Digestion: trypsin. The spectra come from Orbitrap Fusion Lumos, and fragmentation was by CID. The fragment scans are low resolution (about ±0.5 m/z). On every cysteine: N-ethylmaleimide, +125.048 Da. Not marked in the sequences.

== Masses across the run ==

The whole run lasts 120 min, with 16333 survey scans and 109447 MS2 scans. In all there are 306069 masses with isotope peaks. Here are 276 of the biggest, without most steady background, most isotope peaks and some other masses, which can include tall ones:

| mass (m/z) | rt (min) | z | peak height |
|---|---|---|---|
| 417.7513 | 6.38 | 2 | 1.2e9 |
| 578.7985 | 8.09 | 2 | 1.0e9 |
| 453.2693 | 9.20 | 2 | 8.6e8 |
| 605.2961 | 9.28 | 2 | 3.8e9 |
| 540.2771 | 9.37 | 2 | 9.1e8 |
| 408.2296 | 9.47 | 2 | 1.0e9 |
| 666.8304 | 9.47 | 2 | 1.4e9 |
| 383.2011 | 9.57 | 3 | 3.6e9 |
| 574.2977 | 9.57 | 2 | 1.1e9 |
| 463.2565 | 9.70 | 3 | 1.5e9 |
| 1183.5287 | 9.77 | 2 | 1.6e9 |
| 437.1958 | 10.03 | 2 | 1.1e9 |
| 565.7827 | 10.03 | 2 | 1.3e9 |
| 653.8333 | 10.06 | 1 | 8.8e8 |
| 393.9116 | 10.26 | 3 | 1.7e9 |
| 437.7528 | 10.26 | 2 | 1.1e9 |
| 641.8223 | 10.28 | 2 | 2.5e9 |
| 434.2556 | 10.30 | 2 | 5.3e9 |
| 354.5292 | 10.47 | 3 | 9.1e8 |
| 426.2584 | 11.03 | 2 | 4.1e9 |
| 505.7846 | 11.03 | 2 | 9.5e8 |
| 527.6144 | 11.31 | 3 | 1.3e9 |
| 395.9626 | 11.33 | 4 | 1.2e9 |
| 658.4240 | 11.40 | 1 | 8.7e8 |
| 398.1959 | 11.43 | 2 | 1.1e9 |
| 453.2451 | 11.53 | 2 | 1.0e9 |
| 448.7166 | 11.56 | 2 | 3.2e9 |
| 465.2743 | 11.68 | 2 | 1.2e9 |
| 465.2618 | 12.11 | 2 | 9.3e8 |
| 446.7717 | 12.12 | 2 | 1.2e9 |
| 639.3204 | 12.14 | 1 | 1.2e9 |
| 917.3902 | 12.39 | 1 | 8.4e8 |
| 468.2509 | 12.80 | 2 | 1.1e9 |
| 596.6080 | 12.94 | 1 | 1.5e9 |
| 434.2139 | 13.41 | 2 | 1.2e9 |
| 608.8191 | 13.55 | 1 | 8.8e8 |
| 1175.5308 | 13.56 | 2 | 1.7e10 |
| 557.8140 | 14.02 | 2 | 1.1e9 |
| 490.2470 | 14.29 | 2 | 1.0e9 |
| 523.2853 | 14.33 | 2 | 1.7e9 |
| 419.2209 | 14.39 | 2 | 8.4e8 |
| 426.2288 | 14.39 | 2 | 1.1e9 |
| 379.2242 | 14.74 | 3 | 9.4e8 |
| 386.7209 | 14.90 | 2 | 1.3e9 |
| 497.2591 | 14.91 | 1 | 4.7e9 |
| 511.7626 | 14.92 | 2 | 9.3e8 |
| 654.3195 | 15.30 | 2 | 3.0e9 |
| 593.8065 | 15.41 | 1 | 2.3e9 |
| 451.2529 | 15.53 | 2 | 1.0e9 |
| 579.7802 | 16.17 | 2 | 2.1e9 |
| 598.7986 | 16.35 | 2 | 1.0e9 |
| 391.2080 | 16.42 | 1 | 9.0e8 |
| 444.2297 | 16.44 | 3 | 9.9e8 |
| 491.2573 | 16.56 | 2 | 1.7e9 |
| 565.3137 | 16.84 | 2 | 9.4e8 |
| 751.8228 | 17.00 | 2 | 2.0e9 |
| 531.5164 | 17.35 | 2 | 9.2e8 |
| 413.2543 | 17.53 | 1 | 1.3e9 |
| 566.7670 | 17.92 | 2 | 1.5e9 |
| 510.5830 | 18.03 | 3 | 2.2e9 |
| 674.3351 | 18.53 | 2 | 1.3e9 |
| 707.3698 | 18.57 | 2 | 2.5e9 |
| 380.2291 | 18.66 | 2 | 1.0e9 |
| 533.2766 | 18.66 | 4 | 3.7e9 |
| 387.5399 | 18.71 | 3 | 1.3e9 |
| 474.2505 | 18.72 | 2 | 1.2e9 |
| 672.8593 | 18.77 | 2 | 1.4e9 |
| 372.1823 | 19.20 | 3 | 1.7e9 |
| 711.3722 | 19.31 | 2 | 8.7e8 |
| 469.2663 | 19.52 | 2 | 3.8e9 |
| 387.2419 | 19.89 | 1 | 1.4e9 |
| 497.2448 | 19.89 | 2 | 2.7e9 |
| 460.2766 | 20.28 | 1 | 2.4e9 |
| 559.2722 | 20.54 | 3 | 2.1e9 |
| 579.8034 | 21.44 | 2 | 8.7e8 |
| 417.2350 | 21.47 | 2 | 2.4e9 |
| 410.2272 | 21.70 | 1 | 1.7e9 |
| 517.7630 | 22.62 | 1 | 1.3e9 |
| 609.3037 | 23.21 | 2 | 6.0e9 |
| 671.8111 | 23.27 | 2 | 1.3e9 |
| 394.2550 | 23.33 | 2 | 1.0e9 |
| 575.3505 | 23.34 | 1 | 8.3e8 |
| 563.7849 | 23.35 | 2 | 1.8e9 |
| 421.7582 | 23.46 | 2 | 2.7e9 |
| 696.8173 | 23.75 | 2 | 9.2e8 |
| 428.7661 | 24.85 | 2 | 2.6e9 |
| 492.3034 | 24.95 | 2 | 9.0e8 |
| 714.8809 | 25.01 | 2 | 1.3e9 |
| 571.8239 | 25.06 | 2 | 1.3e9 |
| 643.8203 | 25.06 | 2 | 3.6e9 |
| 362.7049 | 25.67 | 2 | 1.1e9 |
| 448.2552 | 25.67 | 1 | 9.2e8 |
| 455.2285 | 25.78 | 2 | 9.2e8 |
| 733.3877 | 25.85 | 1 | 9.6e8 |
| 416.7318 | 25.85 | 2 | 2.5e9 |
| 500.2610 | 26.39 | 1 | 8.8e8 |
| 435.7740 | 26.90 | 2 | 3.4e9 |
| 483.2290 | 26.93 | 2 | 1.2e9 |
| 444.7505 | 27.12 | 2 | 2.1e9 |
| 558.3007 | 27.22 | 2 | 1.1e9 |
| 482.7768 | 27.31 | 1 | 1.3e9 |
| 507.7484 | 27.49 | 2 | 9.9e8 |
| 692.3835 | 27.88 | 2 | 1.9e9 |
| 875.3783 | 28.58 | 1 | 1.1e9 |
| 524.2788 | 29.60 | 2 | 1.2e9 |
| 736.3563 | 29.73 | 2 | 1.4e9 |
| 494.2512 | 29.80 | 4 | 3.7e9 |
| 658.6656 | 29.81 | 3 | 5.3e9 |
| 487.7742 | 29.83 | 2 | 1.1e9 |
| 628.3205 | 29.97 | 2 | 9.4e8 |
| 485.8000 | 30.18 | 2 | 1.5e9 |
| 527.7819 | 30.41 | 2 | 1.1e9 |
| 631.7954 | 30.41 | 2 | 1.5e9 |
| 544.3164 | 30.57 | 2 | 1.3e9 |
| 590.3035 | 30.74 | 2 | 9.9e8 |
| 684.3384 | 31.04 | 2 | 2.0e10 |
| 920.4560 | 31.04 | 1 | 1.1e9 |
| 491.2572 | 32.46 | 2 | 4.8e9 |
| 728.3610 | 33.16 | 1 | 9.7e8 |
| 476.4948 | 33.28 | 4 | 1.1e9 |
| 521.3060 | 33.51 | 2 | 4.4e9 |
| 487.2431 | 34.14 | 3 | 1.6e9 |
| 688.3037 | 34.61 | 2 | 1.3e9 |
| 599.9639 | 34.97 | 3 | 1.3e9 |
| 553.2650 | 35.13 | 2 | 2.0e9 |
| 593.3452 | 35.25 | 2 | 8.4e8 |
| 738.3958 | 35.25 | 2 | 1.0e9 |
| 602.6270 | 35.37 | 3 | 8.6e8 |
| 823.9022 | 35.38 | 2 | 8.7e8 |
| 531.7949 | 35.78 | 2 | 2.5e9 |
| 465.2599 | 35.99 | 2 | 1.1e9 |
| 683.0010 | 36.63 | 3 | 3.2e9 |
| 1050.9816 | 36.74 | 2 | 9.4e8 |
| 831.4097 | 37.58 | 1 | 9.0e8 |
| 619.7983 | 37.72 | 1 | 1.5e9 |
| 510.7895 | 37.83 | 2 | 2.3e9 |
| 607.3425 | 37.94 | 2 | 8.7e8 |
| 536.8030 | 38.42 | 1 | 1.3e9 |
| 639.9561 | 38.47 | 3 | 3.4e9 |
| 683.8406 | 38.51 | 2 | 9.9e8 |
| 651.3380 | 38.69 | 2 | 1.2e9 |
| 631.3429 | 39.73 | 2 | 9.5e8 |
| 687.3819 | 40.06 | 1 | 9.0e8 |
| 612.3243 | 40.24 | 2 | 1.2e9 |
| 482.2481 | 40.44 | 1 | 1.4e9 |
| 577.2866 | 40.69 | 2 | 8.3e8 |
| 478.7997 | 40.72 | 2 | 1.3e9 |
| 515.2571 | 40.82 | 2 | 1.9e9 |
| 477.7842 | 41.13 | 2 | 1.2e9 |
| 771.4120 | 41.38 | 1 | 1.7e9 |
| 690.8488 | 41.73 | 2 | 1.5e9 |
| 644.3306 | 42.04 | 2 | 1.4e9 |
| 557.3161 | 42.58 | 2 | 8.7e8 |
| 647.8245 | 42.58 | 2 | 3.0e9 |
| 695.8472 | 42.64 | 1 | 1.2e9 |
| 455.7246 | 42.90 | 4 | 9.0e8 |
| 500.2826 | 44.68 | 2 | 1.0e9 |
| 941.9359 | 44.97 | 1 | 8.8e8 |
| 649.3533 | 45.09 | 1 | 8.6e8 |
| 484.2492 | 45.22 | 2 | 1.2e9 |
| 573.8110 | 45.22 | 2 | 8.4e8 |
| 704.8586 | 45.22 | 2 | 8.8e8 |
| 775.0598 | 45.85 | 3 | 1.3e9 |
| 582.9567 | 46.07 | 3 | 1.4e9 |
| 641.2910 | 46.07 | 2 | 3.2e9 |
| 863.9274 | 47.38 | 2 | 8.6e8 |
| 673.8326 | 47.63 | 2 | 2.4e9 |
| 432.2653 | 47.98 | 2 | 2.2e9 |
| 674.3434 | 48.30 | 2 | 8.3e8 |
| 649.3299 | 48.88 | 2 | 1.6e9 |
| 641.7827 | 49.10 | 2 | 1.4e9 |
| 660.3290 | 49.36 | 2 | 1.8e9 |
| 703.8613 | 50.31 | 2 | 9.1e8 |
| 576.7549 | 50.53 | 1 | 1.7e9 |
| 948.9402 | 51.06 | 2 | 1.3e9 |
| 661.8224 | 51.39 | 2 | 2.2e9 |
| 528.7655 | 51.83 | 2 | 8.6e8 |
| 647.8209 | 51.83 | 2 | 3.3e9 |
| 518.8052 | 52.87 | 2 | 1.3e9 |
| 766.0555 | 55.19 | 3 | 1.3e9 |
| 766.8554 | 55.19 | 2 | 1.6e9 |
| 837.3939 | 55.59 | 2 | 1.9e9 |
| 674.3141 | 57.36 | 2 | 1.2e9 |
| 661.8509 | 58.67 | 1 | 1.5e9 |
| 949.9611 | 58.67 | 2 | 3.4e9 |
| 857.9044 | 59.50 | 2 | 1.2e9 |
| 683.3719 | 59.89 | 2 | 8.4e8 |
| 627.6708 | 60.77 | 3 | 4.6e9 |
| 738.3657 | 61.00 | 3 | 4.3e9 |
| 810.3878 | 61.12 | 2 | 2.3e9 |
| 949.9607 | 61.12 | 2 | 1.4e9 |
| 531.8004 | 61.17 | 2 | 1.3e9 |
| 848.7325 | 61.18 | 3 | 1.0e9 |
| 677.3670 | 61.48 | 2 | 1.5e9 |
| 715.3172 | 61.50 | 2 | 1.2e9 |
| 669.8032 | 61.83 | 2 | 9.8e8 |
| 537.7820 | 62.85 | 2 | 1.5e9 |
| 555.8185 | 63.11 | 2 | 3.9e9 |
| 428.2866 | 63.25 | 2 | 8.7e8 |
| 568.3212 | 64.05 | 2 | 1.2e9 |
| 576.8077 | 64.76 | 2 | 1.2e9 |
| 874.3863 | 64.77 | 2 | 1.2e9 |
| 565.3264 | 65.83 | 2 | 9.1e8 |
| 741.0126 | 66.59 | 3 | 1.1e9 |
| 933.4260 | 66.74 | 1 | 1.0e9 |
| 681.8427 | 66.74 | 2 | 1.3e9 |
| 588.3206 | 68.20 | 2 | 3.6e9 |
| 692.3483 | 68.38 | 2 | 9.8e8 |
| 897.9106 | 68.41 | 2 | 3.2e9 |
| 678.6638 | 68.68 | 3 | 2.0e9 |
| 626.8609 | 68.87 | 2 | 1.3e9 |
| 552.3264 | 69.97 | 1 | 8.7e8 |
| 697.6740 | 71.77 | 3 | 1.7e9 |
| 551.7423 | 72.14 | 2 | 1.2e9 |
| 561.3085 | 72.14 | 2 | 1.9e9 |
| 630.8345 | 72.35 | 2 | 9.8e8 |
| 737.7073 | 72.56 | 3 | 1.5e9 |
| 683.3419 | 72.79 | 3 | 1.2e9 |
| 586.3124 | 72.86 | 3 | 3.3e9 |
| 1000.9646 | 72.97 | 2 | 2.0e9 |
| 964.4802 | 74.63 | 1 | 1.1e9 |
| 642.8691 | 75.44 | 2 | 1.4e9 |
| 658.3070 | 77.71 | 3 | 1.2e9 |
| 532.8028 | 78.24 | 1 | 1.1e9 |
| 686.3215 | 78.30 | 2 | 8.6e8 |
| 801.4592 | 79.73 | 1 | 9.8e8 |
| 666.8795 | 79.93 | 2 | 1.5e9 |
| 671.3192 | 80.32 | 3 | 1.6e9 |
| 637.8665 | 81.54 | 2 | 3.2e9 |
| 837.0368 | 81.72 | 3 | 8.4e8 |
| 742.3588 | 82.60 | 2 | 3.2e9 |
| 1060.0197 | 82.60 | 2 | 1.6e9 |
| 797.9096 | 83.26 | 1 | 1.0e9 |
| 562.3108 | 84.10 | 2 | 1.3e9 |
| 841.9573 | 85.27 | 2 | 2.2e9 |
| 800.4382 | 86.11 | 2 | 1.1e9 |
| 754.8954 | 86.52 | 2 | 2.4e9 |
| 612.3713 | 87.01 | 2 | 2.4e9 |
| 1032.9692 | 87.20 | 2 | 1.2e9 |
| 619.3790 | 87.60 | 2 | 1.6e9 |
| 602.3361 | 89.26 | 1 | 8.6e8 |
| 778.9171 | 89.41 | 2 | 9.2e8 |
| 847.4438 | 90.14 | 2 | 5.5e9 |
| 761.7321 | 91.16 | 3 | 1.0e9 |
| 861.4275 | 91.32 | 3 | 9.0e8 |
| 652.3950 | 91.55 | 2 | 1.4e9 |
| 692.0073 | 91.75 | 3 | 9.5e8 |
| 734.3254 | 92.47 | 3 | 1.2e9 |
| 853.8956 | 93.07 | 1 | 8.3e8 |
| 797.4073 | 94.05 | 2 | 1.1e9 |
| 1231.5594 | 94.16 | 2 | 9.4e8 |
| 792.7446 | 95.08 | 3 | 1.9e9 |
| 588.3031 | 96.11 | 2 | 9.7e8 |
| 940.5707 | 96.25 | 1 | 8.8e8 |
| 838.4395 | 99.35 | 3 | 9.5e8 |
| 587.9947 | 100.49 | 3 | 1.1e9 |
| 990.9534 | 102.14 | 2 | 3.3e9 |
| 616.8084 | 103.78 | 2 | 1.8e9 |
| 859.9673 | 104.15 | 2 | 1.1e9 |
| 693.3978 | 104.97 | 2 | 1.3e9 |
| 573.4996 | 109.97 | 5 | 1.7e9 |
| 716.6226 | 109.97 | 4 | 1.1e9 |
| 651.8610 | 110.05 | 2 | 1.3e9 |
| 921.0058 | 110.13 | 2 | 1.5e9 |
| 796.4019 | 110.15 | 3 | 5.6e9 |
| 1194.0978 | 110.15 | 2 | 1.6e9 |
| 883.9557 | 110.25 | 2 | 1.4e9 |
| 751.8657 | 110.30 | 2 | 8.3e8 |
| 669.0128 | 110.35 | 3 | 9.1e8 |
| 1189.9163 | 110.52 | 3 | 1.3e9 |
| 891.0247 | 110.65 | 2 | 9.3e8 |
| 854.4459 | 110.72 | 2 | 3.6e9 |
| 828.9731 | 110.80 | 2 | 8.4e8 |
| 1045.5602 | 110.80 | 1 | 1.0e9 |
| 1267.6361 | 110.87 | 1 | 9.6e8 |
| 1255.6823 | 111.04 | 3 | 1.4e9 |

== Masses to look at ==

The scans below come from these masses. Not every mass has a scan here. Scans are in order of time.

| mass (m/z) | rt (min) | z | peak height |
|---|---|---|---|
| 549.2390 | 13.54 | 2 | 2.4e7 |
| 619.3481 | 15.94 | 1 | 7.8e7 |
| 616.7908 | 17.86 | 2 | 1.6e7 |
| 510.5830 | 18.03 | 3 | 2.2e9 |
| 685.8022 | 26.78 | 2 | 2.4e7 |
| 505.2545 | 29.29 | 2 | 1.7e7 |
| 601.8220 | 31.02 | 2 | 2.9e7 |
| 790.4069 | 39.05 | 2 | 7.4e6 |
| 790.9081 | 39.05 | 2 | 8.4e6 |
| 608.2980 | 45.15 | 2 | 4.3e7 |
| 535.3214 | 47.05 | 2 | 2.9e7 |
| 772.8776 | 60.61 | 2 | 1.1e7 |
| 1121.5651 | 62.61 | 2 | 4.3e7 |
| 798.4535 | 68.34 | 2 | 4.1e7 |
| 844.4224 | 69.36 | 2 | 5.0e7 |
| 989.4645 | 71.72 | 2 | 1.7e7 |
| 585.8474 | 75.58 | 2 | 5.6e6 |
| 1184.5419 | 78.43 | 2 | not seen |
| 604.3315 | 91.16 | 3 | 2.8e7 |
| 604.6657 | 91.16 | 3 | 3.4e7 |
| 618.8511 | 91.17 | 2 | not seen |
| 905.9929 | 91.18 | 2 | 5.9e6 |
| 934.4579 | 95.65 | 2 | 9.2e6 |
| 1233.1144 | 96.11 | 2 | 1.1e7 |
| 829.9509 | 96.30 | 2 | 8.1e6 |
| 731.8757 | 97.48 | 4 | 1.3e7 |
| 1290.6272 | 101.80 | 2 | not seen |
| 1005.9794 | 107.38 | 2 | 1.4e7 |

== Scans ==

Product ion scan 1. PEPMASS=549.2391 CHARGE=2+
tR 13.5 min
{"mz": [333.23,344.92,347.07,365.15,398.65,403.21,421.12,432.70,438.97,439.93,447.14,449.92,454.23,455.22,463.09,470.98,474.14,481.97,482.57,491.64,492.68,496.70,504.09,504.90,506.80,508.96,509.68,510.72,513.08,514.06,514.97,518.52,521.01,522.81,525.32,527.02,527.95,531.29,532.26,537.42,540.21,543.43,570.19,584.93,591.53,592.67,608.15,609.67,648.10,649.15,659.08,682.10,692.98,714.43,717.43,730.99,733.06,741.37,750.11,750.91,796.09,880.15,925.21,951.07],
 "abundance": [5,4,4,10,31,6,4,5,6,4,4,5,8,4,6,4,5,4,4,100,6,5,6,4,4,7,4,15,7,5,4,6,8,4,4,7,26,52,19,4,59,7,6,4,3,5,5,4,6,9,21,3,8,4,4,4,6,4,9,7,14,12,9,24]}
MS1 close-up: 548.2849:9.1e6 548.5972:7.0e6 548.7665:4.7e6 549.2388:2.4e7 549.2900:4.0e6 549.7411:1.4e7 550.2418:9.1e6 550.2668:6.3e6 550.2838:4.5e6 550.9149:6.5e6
Proposed peptides:
#1 DGEHMYFAK: 99%
Explained peaks:
  365.15 y3
  398.65 y6++
  438.97 b4
  454.23 y7-H2O++
  491.64 y8++
  527.95 y4
  540.21 precursor-H2O++
  659.08 y5
  733.06 b6
  796.09 y6
  880.15 b7
  925.21 y7
  951.07 b8

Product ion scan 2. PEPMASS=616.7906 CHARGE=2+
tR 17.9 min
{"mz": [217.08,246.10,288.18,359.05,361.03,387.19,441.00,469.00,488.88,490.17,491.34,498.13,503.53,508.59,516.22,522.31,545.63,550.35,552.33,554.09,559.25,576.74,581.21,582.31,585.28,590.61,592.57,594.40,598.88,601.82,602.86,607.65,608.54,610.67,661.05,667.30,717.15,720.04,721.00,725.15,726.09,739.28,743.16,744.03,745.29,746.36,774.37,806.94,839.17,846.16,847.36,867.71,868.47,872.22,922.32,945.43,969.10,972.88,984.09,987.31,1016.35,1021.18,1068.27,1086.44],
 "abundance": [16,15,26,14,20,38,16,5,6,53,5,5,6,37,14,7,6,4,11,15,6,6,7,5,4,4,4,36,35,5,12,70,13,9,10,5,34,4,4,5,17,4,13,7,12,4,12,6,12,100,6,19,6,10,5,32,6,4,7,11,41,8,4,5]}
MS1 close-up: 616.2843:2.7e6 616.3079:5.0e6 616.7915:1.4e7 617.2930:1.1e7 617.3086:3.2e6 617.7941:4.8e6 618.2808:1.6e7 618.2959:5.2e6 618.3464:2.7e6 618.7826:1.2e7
Proposed peptides:
#1 SEAVENLEDAR: 99%
Explained peaks:
  217.08 b2
  246.10 y2
  288.18 b3
  359.05 a4 or y6++
  361.03 y3
  387.19 b4
  490.17 y4
  491.34 y4 isotope
  498.13 b5-H2O
  508.59 y9++
  516.22 b5
  585.28 y5-H2O
  607.65 precursor-H2O++
  717.15 y6
  725.15 b7-H2O
  743.16 b7
  744.03 b7 isotope
  846.16 y7
  872.22 b8
  945.43 y8
  987.31 b9
  1016.35 y9

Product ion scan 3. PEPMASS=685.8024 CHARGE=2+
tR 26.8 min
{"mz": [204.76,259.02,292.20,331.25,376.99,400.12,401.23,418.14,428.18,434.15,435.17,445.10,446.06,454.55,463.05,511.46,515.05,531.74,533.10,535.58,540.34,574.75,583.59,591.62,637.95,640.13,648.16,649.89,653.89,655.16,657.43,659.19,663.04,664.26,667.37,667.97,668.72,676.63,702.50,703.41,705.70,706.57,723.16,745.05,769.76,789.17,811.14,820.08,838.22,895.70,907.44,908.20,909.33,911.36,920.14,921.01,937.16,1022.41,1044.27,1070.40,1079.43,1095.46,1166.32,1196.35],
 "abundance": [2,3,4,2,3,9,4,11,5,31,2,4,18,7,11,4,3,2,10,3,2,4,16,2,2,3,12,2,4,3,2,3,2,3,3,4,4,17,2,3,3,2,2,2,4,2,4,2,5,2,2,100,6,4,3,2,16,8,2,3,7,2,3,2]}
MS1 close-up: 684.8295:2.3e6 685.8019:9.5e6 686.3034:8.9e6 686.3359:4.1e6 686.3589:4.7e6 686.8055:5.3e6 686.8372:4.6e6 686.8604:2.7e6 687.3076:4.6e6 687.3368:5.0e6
Proposed peptides:
#1 GFSGNPYDVGSDR: 99%
Explained peaks:
  292.20 b3
  376.99 y3
  434.15 y4
  445.10 b5-H2O
  446.06 b5-NH3
  454.55 y8++
  463.05 b5
  515.05 y5-H2O
  533.10 y5
  583.59 y11++
  648.16 y6
  676.63 precursor-H2O++
  723.16 b7
  811.14 y7
  838.22 b8
  908.20 y8
  920.14 b9-NH3
  921.01 b9-NH3 isotope
  937.16 b9
  1022.41 y9
  1079.43 y10
  1166.32 y11
  1196.35 b12

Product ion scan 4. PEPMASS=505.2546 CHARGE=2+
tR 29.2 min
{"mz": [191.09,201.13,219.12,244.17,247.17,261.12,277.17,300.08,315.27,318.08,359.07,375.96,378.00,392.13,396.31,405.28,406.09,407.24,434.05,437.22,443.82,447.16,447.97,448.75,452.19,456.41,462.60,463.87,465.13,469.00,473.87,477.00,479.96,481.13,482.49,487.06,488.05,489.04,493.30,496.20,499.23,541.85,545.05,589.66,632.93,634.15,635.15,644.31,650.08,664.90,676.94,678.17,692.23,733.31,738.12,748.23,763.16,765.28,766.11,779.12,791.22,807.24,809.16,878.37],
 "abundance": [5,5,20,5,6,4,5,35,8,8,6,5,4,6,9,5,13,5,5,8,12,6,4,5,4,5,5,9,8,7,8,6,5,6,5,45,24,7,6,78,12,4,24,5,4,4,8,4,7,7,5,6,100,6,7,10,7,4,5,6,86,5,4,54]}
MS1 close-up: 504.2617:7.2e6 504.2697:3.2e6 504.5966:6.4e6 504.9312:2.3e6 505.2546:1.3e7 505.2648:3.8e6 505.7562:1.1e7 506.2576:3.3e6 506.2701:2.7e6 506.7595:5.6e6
Proposed peptides:
#1 MSVFTEAPK: 99%
Explained peaks:
  191.09 a2
  201.13 b2-H2O
  219.12 b2
  244.17 y2
  300.08 b3-H2O
  315.27 y3
  318.08 b3
  396.31 y7++
  447.16 b4-H2O
  465.13 b4
  496.20 precursor-H2O++
  545.05 y5
  692.23 y6
  748.23 b7-H2O
  791.22 y7
  878.37 y8

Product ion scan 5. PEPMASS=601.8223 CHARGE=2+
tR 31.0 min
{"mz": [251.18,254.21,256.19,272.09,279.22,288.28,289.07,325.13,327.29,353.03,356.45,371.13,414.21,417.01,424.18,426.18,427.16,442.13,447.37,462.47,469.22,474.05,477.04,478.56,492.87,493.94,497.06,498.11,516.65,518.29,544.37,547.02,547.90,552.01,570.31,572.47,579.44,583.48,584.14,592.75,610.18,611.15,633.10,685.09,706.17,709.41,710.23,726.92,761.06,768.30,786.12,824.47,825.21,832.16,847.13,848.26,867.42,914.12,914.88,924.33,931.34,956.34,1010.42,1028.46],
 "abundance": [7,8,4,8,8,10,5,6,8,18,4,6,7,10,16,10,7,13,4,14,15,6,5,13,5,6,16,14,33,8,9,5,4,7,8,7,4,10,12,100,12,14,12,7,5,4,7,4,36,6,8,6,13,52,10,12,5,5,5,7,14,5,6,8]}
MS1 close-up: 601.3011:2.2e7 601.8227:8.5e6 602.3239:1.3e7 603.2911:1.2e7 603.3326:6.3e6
Proposed peptides:
#1 GLTVAQDTELR: 99%
Explained peaks:
  272.09 b3
  353.03 b4-H2O
  371.13 b4
  417.01 y3
  424.18 b5-H2O
  442.13 b5
  516.65 y9++
  518.29 y4
  552.01 b6-H2O
  570.31 b6
  592.75 precursor-H2O++
  633.10 y5
  685.09 b7
  761.06 y6
  768.30 b8-H2O
  786.12 b8
  832.16 y7
  931.34 y8
  1010.42 b10-H2O
  1028.46 b10

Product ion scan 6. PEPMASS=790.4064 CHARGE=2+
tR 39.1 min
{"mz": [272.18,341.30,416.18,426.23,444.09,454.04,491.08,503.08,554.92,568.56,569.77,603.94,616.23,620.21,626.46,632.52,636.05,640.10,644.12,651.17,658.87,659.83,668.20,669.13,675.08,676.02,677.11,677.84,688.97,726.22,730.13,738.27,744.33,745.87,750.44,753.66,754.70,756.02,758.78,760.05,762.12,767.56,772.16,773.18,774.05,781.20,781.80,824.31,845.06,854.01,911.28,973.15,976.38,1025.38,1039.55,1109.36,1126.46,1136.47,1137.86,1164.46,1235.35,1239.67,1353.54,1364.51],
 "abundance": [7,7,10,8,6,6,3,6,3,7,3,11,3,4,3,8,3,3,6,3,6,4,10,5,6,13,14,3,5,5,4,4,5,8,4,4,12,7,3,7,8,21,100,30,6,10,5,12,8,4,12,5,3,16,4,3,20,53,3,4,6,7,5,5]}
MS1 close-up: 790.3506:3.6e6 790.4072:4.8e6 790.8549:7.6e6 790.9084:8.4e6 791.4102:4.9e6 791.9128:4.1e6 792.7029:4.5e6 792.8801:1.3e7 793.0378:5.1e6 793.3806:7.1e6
Proposed peptides:
#1 IINLTNSGYTSGSPR: 99%
Explained peaks:
  272.18 y2
  416.18 y4
  426.23 a4
  503.08 y5
  620.21 y12++
  668.20 y13-H2O++
  677.11 y13++
  738.27 b7-H2O
  750.44 y7-NH3
  767.56 y7
  781.20 precursor-H2O++
  824.31 y8
  911.28 y9
  976.38 b9
  1025.38 y10
  1109.36 y11-NH3
  1126.46 y11
  1136.47 a11
  1164.46 b11
  1239.67 y12
  1353.54 y13

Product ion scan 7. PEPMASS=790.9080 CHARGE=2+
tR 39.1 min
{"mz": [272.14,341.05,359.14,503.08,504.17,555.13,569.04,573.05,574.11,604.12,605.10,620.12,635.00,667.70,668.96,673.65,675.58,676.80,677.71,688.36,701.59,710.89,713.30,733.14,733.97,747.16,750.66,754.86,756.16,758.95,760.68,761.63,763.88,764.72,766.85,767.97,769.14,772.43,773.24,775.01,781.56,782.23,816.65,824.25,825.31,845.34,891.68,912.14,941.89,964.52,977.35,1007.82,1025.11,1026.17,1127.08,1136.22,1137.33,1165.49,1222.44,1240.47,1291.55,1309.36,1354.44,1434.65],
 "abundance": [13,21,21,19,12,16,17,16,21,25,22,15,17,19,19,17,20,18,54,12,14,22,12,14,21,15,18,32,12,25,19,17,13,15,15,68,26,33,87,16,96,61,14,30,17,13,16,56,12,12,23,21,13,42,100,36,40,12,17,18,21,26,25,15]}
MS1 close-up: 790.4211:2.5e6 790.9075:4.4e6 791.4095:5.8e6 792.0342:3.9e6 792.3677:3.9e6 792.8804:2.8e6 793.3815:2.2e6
Against scan 6, this peptide measures about 1.00 Da heavier. Recurring here: that scan's y2, y5 and y8.
Proposed peptides:
#1 IINLTN(deam)SGYTSGSPR: 65%
#2 IINLTNSGYTSGSPR picked at isotope +1: 25%
Explained peaks under the best match:
  272.14 y2
  341.05 b3
  359.14 y3
  503.08 y5
  555.13 b5
  604.12 y6
  677.71 y13++
  781.56 precursor-H2O++
  824.25 y8
  825.31 y8 isotope
  977.35 b9
  1026.17 y10
  1165.49 b11
  1222.44 b12
  1240.47 y12
  1291.55 b13-H2O
  1309.36 b13
  1354.44 y13

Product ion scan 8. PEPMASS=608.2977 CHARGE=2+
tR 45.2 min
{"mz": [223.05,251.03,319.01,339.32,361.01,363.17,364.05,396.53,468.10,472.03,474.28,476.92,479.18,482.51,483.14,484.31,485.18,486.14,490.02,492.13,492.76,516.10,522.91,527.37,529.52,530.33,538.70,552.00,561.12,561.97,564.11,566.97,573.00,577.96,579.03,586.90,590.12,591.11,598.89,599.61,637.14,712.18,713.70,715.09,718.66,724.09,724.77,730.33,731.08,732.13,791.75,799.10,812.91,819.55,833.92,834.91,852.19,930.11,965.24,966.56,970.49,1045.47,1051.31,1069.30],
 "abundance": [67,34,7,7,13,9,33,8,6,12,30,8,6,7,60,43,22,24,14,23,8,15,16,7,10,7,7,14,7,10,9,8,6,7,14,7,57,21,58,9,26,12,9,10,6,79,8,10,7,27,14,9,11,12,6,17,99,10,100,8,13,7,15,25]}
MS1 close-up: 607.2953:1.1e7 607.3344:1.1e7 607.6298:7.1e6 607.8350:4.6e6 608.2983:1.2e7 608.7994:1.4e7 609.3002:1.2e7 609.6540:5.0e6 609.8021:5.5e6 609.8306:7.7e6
Proposed peptides:
#1 SYIQSFEDVK: 99%
Explained peaks:
  223.05 a2
  251.03 b2
  319.01 y5++
  361.01 y3
  364.05 b3
  472.03 y4-H2O
  483.14 y8++
  490.02 y4
  492.13 b4
  561.12 b5-H2O
  561.97 b5-NH3
  579.03 b5
  598.89 precursor-H2O++
  637.14 y5
  724.09 y6
  852.19 y7
  965.24 y8
  1051.31 b9-H2O
  1069.30 b9

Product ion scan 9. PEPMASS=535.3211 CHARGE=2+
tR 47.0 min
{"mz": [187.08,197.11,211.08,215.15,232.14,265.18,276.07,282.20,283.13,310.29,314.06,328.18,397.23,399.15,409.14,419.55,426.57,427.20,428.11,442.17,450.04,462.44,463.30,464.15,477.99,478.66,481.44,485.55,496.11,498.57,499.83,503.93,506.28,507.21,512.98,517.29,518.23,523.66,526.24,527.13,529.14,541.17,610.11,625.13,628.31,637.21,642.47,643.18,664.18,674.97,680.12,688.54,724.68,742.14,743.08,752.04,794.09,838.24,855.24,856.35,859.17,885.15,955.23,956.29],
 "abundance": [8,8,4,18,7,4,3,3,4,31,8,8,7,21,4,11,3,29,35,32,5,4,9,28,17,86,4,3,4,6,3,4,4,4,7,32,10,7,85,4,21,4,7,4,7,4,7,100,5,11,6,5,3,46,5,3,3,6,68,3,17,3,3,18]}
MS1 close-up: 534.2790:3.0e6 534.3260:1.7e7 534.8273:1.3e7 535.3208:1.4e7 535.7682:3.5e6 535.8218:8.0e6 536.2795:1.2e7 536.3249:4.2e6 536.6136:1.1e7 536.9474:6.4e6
Proposed peptides:
#1 ITLVNSPIGR: 99%
Explained peaks:
  187.08 a2
  197.11 b2-H2O
  215.15 b2
  232.14 y2
  328.18 b3
  399.15 a4
  409.14 b4-H2O
  427.20 b4
  428.11 y8++
  442.17 y4
  478.66 y9++
  526.24 precursor-H2O++
  529.14 y5
  541.17 b5
  610.11 b6-H2O
  625.13 y6-H2O
  628.31 b6
  643.18 y6
  742.14 y7
  743.08 y7 isotope
  855.24 y8
  856.35 y8 isotope
  956.29 y9

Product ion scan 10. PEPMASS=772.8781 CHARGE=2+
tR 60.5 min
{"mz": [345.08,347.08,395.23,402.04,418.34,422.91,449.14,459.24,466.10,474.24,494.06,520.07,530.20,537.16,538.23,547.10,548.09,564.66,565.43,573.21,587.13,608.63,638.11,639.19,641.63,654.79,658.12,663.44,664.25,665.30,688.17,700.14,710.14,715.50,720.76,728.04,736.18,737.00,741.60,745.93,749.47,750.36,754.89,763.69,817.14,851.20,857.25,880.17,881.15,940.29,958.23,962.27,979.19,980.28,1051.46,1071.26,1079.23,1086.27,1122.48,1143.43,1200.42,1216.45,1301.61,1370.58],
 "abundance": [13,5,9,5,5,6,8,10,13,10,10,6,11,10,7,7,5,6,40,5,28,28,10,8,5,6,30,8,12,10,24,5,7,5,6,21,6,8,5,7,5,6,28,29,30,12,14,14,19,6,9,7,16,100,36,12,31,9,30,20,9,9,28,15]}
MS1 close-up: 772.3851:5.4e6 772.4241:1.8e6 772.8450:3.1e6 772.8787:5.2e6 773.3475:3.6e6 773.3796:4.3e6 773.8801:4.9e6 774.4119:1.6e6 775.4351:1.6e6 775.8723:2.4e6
Proposed peptides:
#1 FAGFAAYETGANGIR: 99%
Explained peaks:
  345.08 y3
  422.91 b4
  459.24 y4
  466.10 a5
  494.06 b5
  530.20 y5
  537.16 a6
  547.10 b6-H2O
  565.43 b6
  587.13 y6
  654.79 y13-H2O++
  688.17 y7
  700.14 a7
  710.14 b7-H2O
  728.04 b7
  763.69 precursor-H2O++
  817.14 y8
  857.25 b8
  940.29 b9-H2O
  958.23 b9
  962.27 y9-H2O
  980.28 y9
  1051.46 y10
  1086.27 b11
  1122.48 y11
  1200.42 b12
  1370.58 b14

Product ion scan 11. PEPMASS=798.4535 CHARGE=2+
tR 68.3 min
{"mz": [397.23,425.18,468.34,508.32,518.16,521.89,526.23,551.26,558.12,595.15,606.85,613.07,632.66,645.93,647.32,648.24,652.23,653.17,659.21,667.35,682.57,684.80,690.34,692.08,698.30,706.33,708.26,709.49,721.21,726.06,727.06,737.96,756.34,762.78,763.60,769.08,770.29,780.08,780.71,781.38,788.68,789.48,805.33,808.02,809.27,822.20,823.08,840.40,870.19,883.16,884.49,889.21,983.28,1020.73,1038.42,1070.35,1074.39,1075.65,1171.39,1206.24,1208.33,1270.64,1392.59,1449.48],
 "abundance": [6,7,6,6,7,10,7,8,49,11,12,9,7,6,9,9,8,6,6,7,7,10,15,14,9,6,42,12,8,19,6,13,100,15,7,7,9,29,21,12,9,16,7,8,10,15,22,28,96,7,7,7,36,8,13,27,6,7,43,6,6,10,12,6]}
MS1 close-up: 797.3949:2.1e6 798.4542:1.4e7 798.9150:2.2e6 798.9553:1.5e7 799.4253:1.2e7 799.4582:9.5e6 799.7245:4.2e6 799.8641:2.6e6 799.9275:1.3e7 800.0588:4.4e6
Proposed peptides:
#1 LVLVTSINPTPAGEGK: 99%
Explained peaks:
  397.23 a4
  425.18 b4
  508.32 b5-H2O
  526.23 b5
  558.12 y6
  595.15 b6-H2O
  613.07 b6
  659.21 y7
  698.30 a7
  708.26 b7-H2O
  756.34 y8
  789.48 precursor-H2O++
  840.40 b8
  870.19 y9
  983.28 y10
  1038.42 b10
  1070.35 y11
  1171.39 y12
  1270.64 y13
  1392.59 b14
  1449.48 b15

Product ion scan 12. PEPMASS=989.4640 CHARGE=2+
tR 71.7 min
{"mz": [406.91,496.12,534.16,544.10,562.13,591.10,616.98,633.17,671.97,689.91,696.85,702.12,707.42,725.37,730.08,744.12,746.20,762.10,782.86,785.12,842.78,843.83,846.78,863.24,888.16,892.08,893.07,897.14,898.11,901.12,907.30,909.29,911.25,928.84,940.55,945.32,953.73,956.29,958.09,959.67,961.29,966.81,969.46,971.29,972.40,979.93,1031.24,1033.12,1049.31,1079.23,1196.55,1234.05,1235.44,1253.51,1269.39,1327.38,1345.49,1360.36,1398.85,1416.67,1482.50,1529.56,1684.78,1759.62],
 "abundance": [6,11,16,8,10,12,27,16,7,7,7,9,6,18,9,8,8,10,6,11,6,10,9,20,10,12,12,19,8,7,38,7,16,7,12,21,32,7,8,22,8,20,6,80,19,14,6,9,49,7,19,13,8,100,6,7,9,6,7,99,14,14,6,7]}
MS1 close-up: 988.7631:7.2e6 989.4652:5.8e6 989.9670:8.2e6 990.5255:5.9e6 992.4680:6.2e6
Proposed peptides:
#1 PSTYIYGFGETEHTTFK: 99%
Explained peaks:
  496.12 y4
  534.16 a5
  544.10 b5-H2O
  562.13 b5
  633.17 y5
  725.37 b6
  762.10 y6
  842.78 b15++
  846.78 y14++
  863.24 y7
  897.14 y15++
  907.30 b16-H2O++
  911.25 b8-H2O
  1031.24 y9-H2O
  1049.31 y9
  1196.55 y10
  1235.44 y11-H2O
  1253.51 y11
  1327.38 b12-H2O
  1345.49 b12
  1416.67 y12
  1482.50 b13
  1529.56 y13
  1684.78 b15

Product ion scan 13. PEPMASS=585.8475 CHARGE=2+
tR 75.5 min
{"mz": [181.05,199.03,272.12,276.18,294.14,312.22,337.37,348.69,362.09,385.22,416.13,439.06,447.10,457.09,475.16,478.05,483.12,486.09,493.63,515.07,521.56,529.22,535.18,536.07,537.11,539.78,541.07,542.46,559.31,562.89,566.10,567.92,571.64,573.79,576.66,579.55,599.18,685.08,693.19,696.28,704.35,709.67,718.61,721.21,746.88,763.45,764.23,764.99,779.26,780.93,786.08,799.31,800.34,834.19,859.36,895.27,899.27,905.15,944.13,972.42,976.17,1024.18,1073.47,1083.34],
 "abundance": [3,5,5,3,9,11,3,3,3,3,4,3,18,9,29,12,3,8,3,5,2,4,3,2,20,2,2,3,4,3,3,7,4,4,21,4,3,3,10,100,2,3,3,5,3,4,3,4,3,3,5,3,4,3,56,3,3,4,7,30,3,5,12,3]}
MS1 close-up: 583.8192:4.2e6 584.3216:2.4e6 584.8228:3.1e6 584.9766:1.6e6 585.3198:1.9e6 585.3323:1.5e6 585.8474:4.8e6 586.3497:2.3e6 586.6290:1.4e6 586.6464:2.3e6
Proposed peptides:
#1 PTIYPLTLPR: 99%
Explained peaks:
  181.05 b2-H2O
  199.03 b2
  272.12 y2
  294.14 b3-H2O
  312.22 b3
  385.22 y3
  447.10 a4
  457.09 b4-H2O
  475.16 b4
  478.05 y8-H2O++ or y8-NH3++
  486.09 y4
  537.11 y9++
  576.66 precursor-H2O++
  599.18 y5
  696.28 y6
  859.36 y7
  899.27 b8
  972.42 y8
  1073.47 y9

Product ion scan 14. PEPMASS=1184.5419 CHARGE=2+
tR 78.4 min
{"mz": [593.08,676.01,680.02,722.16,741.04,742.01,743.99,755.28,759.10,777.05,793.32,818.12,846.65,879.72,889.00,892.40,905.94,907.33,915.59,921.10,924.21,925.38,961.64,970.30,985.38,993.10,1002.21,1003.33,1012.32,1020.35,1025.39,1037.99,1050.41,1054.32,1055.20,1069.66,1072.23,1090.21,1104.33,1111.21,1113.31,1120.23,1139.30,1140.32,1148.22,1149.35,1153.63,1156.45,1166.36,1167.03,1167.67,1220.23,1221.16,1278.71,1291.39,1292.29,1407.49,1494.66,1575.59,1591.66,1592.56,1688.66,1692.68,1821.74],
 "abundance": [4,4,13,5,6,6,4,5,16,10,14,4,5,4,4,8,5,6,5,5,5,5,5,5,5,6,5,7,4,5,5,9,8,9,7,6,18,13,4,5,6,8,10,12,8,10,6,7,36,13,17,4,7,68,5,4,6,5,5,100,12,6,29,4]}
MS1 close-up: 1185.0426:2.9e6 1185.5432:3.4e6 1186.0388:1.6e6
Proposed peptides:
#1 MQEGTETPSEPMGTVISMESVK: 99%
Explained peaks:
  593.08 y5
  676.01 b6
  680.02 y6
  759.10 b7-H2O
  777.05 b7
  793.32 y7
  892.40 y8
  1050.41 y10
  1072.23 b10-H2O
  1090.21 b10
  1278.71 y12
  1407.49 y13
  1494.66 y14
  1575.59 b15
  1591.66 y15
  1592.56 y15 isotope
  1688.66 b16
  1692.68 y16
  1821.74 y17

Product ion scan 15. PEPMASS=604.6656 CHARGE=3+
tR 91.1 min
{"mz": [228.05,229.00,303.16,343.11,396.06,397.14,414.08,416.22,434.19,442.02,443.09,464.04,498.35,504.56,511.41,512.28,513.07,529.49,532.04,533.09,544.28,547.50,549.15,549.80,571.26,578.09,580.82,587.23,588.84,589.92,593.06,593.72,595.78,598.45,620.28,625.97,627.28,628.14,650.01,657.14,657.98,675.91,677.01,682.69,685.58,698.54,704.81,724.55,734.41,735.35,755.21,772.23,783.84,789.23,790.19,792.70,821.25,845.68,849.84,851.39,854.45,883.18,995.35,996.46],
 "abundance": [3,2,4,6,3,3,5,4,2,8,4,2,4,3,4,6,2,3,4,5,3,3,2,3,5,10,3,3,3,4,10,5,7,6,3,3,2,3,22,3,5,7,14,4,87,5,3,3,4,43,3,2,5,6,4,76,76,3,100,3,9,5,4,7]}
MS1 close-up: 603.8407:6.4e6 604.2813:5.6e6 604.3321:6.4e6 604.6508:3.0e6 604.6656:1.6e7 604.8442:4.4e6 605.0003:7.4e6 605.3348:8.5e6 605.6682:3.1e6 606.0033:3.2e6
Proposed peptides:
#1 LGGDVALYHLDIQLGAR picked at isotope +1: 99%
Explained peaks:
  303.16 y3
  343.11 b4
  416.22 y4
  442.02 b5
  544.28 y5
  578.09 b11++
  593.06 y10++
  650.01 y11++
  657.14 y6
  685.58 y12++
  735.35 y13++
  772.23 y7
  789.23 b8
  792.70 y14++
  821.25 y15++
  849.84 y16++

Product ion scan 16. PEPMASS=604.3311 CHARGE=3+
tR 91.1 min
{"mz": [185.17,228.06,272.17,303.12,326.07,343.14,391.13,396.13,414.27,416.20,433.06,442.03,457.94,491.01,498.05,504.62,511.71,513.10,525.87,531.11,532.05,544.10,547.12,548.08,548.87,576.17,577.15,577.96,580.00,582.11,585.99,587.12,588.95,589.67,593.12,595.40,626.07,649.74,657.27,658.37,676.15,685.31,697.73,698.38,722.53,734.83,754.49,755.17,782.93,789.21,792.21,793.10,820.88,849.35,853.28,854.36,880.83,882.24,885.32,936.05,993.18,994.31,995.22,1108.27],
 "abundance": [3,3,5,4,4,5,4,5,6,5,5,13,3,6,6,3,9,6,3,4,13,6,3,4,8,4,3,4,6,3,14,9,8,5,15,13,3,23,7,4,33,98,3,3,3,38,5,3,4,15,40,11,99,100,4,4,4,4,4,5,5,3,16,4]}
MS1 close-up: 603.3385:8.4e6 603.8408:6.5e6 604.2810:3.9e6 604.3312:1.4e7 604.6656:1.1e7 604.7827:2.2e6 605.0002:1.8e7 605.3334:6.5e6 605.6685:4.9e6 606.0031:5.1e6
Proposed peptides:
#1 LGGDVALYHLDIQLGAR: 99%
Explained peaks:
  303.12 y3
  343.14 b4
  416.20 y4
  442.03 b5
  511.71 y9++
  513.10 b6
  544.10 y5
  593.12 y10++
  626.07 b7
  649.74 y11++
  657.27 y6
  658.37 y6 isotope
  676.15 y12-H2O++
  685.31 y12++
  698.38 b13++
  734.83 y13++
  789.21 b8
  792.21 y14++
  820.88 y15++
  849.35 y16++
  885.32 y8

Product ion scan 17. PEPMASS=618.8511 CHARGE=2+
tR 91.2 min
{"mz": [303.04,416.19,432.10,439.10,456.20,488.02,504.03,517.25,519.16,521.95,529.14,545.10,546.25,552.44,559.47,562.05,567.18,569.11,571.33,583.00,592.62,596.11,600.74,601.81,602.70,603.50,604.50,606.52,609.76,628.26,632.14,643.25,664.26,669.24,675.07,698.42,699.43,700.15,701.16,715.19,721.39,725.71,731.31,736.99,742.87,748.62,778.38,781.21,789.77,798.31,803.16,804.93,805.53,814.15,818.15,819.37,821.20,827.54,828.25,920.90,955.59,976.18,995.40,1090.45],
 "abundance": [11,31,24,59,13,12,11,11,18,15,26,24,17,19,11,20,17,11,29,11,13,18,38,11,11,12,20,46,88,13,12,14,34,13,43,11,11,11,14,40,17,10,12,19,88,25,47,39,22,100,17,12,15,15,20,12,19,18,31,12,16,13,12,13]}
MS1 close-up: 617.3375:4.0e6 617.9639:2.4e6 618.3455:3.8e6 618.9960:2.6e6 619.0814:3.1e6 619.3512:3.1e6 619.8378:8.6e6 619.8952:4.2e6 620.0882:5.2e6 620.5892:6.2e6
Proposed peptides:
#1 SSSFLSVLIQR: 99%
Explained peaks:
  303.04 y2
  416.19 y3
  504.03 b5-H2O
  521.95 b5
  529.14 y4
  609.76 precursor-H2O++
  628.26 y5
  715.19 y6
  803.16 b8-H2O
  821.20 b8
  828.25 y7

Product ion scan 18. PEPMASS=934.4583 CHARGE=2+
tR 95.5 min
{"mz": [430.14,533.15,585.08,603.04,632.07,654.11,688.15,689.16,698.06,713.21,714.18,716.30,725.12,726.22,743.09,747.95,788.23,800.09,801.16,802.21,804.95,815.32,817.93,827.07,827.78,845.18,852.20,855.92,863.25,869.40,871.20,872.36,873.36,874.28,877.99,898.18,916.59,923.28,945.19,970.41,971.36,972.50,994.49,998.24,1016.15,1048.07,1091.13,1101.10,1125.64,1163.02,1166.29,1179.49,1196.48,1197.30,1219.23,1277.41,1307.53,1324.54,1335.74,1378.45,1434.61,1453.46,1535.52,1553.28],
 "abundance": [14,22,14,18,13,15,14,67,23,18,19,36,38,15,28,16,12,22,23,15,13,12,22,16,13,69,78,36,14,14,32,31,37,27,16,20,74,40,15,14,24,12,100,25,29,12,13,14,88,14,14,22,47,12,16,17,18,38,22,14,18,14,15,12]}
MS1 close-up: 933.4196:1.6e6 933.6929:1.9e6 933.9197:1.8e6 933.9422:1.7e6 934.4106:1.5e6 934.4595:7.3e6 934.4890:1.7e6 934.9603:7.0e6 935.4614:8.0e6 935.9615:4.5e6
Proposed peptides:
#1 EGDLEQAMAAYGVVTSVK: 99%
Explained peaks:
  533.15 y5
  632.07 y6
  654.11 b6-H2O
  689.16 y7
  725.12 b7-H2O
  743.09 b7
  852.20 y8
  923.28 y9
  945.19 b9
  994.49 y10
  998.24 b10-H2O
  1016.15 b10
  1125.64 y11
  1179.49 b11 or y12-NH3
  1196.48 y12
  1197.30 y12 isotope
  1307.53 y13-NH3 or a13
  1324.54 y13
  1434.61 b14
  1453.46 y14
  1535.52 b15

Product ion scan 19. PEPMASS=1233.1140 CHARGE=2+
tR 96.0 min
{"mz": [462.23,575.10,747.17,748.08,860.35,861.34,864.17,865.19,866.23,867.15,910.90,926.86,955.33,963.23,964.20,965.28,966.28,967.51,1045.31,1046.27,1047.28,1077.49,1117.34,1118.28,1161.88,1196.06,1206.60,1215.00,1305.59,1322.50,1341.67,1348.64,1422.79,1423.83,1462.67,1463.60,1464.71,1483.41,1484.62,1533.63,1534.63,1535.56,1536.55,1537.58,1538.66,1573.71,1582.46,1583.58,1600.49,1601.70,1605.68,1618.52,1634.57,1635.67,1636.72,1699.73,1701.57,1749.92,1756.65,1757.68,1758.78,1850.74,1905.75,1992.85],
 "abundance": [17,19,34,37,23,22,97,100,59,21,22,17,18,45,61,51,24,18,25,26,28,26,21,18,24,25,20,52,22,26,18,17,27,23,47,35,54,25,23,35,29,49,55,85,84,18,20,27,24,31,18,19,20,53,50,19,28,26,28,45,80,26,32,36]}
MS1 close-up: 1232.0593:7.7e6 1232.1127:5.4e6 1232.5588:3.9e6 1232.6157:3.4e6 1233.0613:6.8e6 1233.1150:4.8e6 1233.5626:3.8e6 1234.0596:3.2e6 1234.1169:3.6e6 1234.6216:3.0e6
Proposed peptides: none found

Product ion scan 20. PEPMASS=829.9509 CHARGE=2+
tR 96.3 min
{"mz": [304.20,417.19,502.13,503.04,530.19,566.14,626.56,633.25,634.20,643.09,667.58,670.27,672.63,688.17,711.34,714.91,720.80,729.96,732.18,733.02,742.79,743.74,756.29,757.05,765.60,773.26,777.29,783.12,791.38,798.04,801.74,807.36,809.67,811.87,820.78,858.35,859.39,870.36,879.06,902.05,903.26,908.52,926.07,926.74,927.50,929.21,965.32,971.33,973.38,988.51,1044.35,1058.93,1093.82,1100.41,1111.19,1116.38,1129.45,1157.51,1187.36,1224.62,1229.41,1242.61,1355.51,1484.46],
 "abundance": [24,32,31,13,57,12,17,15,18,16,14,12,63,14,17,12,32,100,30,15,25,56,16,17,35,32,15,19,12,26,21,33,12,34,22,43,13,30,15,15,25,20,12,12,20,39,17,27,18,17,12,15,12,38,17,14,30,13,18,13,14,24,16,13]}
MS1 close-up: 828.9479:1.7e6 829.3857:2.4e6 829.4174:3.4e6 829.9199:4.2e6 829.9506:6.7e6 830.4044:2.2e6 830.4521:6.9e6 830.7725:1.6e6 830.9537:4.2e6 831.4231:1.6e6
Proposed peptides:
#1 ISTQEELQSLLLER: 99%
Explained peaks:
  304.20 y2
  417.19 y3
  530.19 y4
  643.09 y5
  670.27 b6-H2O
  688.17 b6
  729.96 y12++
  773.26 y13++
  783.12 b7-H2O
  820.78 precursor-H2O++
  858.35 y7
  859.39 y7 isotope
  929.21 b8
  971.33 y8
  1100.41 y9
  1129.45 b10
  1224.62 b11-H2O
  1229.41 y10
  1242.61 b11
  1355.51 b12
  1484.46 b13

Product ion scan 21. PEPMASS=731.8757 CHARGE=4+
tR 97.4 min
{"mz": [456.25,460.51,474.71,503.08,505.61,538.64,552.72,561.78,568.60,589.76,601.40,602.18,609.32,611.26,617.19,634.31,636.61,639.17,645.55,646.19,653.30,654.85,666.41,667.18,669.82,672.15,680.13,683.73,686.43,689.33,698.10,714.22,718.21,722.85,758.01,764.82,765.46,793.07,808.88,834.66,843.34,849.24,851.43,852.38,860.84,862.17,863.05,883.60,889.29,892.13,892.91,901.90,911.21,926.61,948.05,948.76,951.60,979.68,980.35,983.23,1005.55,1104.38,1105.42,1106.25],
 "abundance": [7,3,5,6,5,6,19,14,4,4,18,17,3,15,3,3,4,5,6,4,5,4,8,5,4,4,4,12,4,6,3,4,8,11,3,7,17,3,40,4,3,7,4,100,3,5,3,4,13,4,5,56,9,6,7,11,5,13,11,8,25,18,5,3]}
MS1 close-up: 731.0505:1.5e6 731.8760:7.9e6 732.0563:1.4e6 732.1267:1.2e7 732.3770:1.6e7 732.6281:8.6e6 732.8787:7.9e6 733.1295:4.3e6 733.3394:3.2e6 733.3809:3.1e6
Proposed peptides:
#1 EELERPLVGVVSSYNEIVPGHMNLDK: 99%
Explained peaks:
  561.78 b10++
  611.26 b11++
  765.46 y13++
  808.88 y14++ or y22+++
  852.38 y15++
  901.90 y16++ or b16++
  911.21 y8
  951.60 y17++
  980.35 y18++
  1005.55 b9-H2O

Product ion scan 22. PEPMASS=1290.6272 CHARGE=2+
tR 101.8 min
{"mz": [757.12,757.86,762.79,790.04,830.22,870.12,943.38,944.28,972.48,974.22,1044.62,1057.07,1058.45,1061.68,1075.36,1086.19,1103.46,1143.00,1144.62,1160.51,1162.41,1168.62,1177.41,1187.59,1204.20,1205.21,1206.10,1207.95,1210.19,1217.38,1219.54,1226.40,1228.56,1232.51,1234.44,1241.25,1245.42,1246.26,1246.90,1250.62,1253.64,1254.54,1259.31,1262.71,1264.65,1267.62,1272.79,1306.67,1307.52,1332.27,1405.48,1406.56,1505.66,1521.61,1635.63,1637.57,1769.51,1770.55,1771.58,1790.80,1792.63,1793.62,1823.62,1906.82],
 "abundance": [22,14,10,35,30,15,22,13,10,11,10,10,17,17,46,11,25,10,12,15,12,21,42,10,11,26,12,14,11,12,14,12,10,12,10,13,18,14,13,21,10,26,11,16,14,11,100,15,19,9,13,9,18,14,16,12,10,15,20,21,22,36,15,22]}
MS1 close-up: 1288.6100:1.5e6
Proposed peptides:
#1 LFIANDISANDVTFDIAQSHMEK picked at isotope +1: 80%
#2 LFIANDISAN(deam)DVTFDIAQSHMEK: 5%
Explained peaks under the best match:
  830.22 y7
  943.38 y8
  944.28 y8 isotope
  1058.45 y9
  1103.46 y20++
  1205.21 y10
  1206.10 y10 isotope
  1306.67 y11
  1405.48 y12
  1406.56 y12 isotope
  1521.61 b14
  1792.63 y16

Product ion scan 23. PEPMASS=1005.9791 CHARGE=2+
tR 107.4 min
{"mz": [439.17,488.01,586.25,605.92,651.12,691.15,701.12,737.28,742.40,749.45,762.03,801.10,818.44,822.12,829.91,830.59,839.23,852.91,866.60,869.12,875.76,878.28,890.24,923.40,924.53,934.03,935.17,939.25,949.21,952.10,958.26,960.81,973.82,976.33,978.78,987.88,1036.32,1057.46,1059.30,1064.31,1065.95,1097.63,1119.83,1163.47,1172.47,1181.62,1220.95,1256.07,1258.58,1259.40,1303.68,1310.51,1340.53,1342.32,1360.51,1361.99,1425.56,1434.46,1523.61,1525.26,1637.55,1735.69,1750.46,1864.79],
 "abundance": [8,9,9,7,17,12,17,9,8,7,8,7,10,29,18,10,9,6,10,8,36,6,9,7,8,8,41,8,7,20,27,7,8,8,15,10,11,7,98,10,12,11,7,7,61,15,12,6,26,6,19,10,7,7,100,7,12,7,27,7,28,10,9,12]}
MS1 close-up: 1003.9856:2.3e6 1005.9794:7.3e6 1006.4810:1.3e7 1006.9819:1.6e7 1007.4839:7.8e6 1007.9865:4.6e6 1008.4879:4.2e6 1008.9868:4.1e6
Proposed peptides:
#1 IFINYGMLTQEDFYEK: 99%
Explained peaks:
  439.17 y3
  488.01 b4
  586.25 y4
  651.12 b5
  691.15 b6-NH3
  701.12 y5
  822.12 b7-NH3
  839.23 b7
  875.76 y14++
  924.53 a8
  949.21 y15++
  958.26 y7
  1036.32 b9-NH3
  1059.30 y8
  1163.47 b10-H2O
  1172.47 y9
  1181.62 b10
  1303.68 y10
  1310.51 b11
  1342.32 y11-H2O
  1360.51 y11
  1425.56 b12
  1523.61 y12
  1637.55 y13
  1735.69 b14
  1750.46 y14
  1864.79 b15

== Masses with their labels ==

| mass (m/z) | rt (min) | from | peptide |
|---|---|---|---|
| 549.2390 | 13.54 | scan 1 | DGEHMYFAK |
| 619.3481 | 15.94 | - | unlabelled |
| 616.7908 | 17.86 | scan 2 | SEAVENLEDAR |
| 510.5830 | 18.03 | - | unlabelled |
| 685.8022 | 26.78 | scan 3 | GFSGNPYDVGSDR |
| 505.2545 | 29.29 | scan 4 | MSVFTEAPK |
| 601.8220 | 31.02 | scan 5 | GLTVAQDTELR |
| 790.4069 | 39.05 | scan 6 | IINLTNSGYTSGSPR |
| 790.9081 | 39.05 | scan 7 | IINLTN(deam)SGYTSGSPR (uncertain) |
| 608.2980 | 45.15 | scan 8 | SYIQSFEDVK |
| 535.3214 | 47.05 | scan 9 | ITLVNSPIGR |
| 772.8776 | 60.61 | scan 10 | FAGFAAYETGANGIR |
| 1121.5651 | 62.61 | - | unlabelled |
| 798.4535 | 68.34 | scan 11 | LVLVTSINPTPAGEGK |
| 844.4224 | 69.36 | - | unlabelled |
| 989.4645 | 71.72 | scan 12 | PSTYIYGFGETEHTTFK |
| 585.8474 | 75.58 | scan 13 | PTIYPLTLPR |
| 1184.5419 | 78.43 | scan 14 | MQEGTETPSEPMGTVISMESVK |
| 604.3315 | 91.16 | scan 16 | LGGDVALYHLDIQLGAR |
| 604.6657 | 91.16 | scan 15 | LGGDVALYHLDIQLGAR picked at isotope +1 |
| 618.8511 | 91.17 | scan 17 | SSSFLSVLIQR |
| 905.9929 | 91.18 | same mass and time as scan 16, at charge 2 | LGGDVALYHLDIQLGAR |
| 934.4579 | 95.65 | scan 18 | EGDLEQAMAAYGVVTSVK |
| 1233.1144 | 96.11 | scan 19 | unlabelled |
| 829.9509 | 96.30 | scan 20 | ISTQEELQSLLLER |
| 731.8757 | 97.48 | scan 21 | EELERPLVGVVSSYNEIVPGHMNLDK |
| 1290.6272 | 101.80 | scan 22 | LFIANDISANDVTFDIAQSHMEK picked at isotope +1 (uncertain) |
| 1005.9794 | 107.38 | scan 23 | IFINYGMLTQEDFYEK |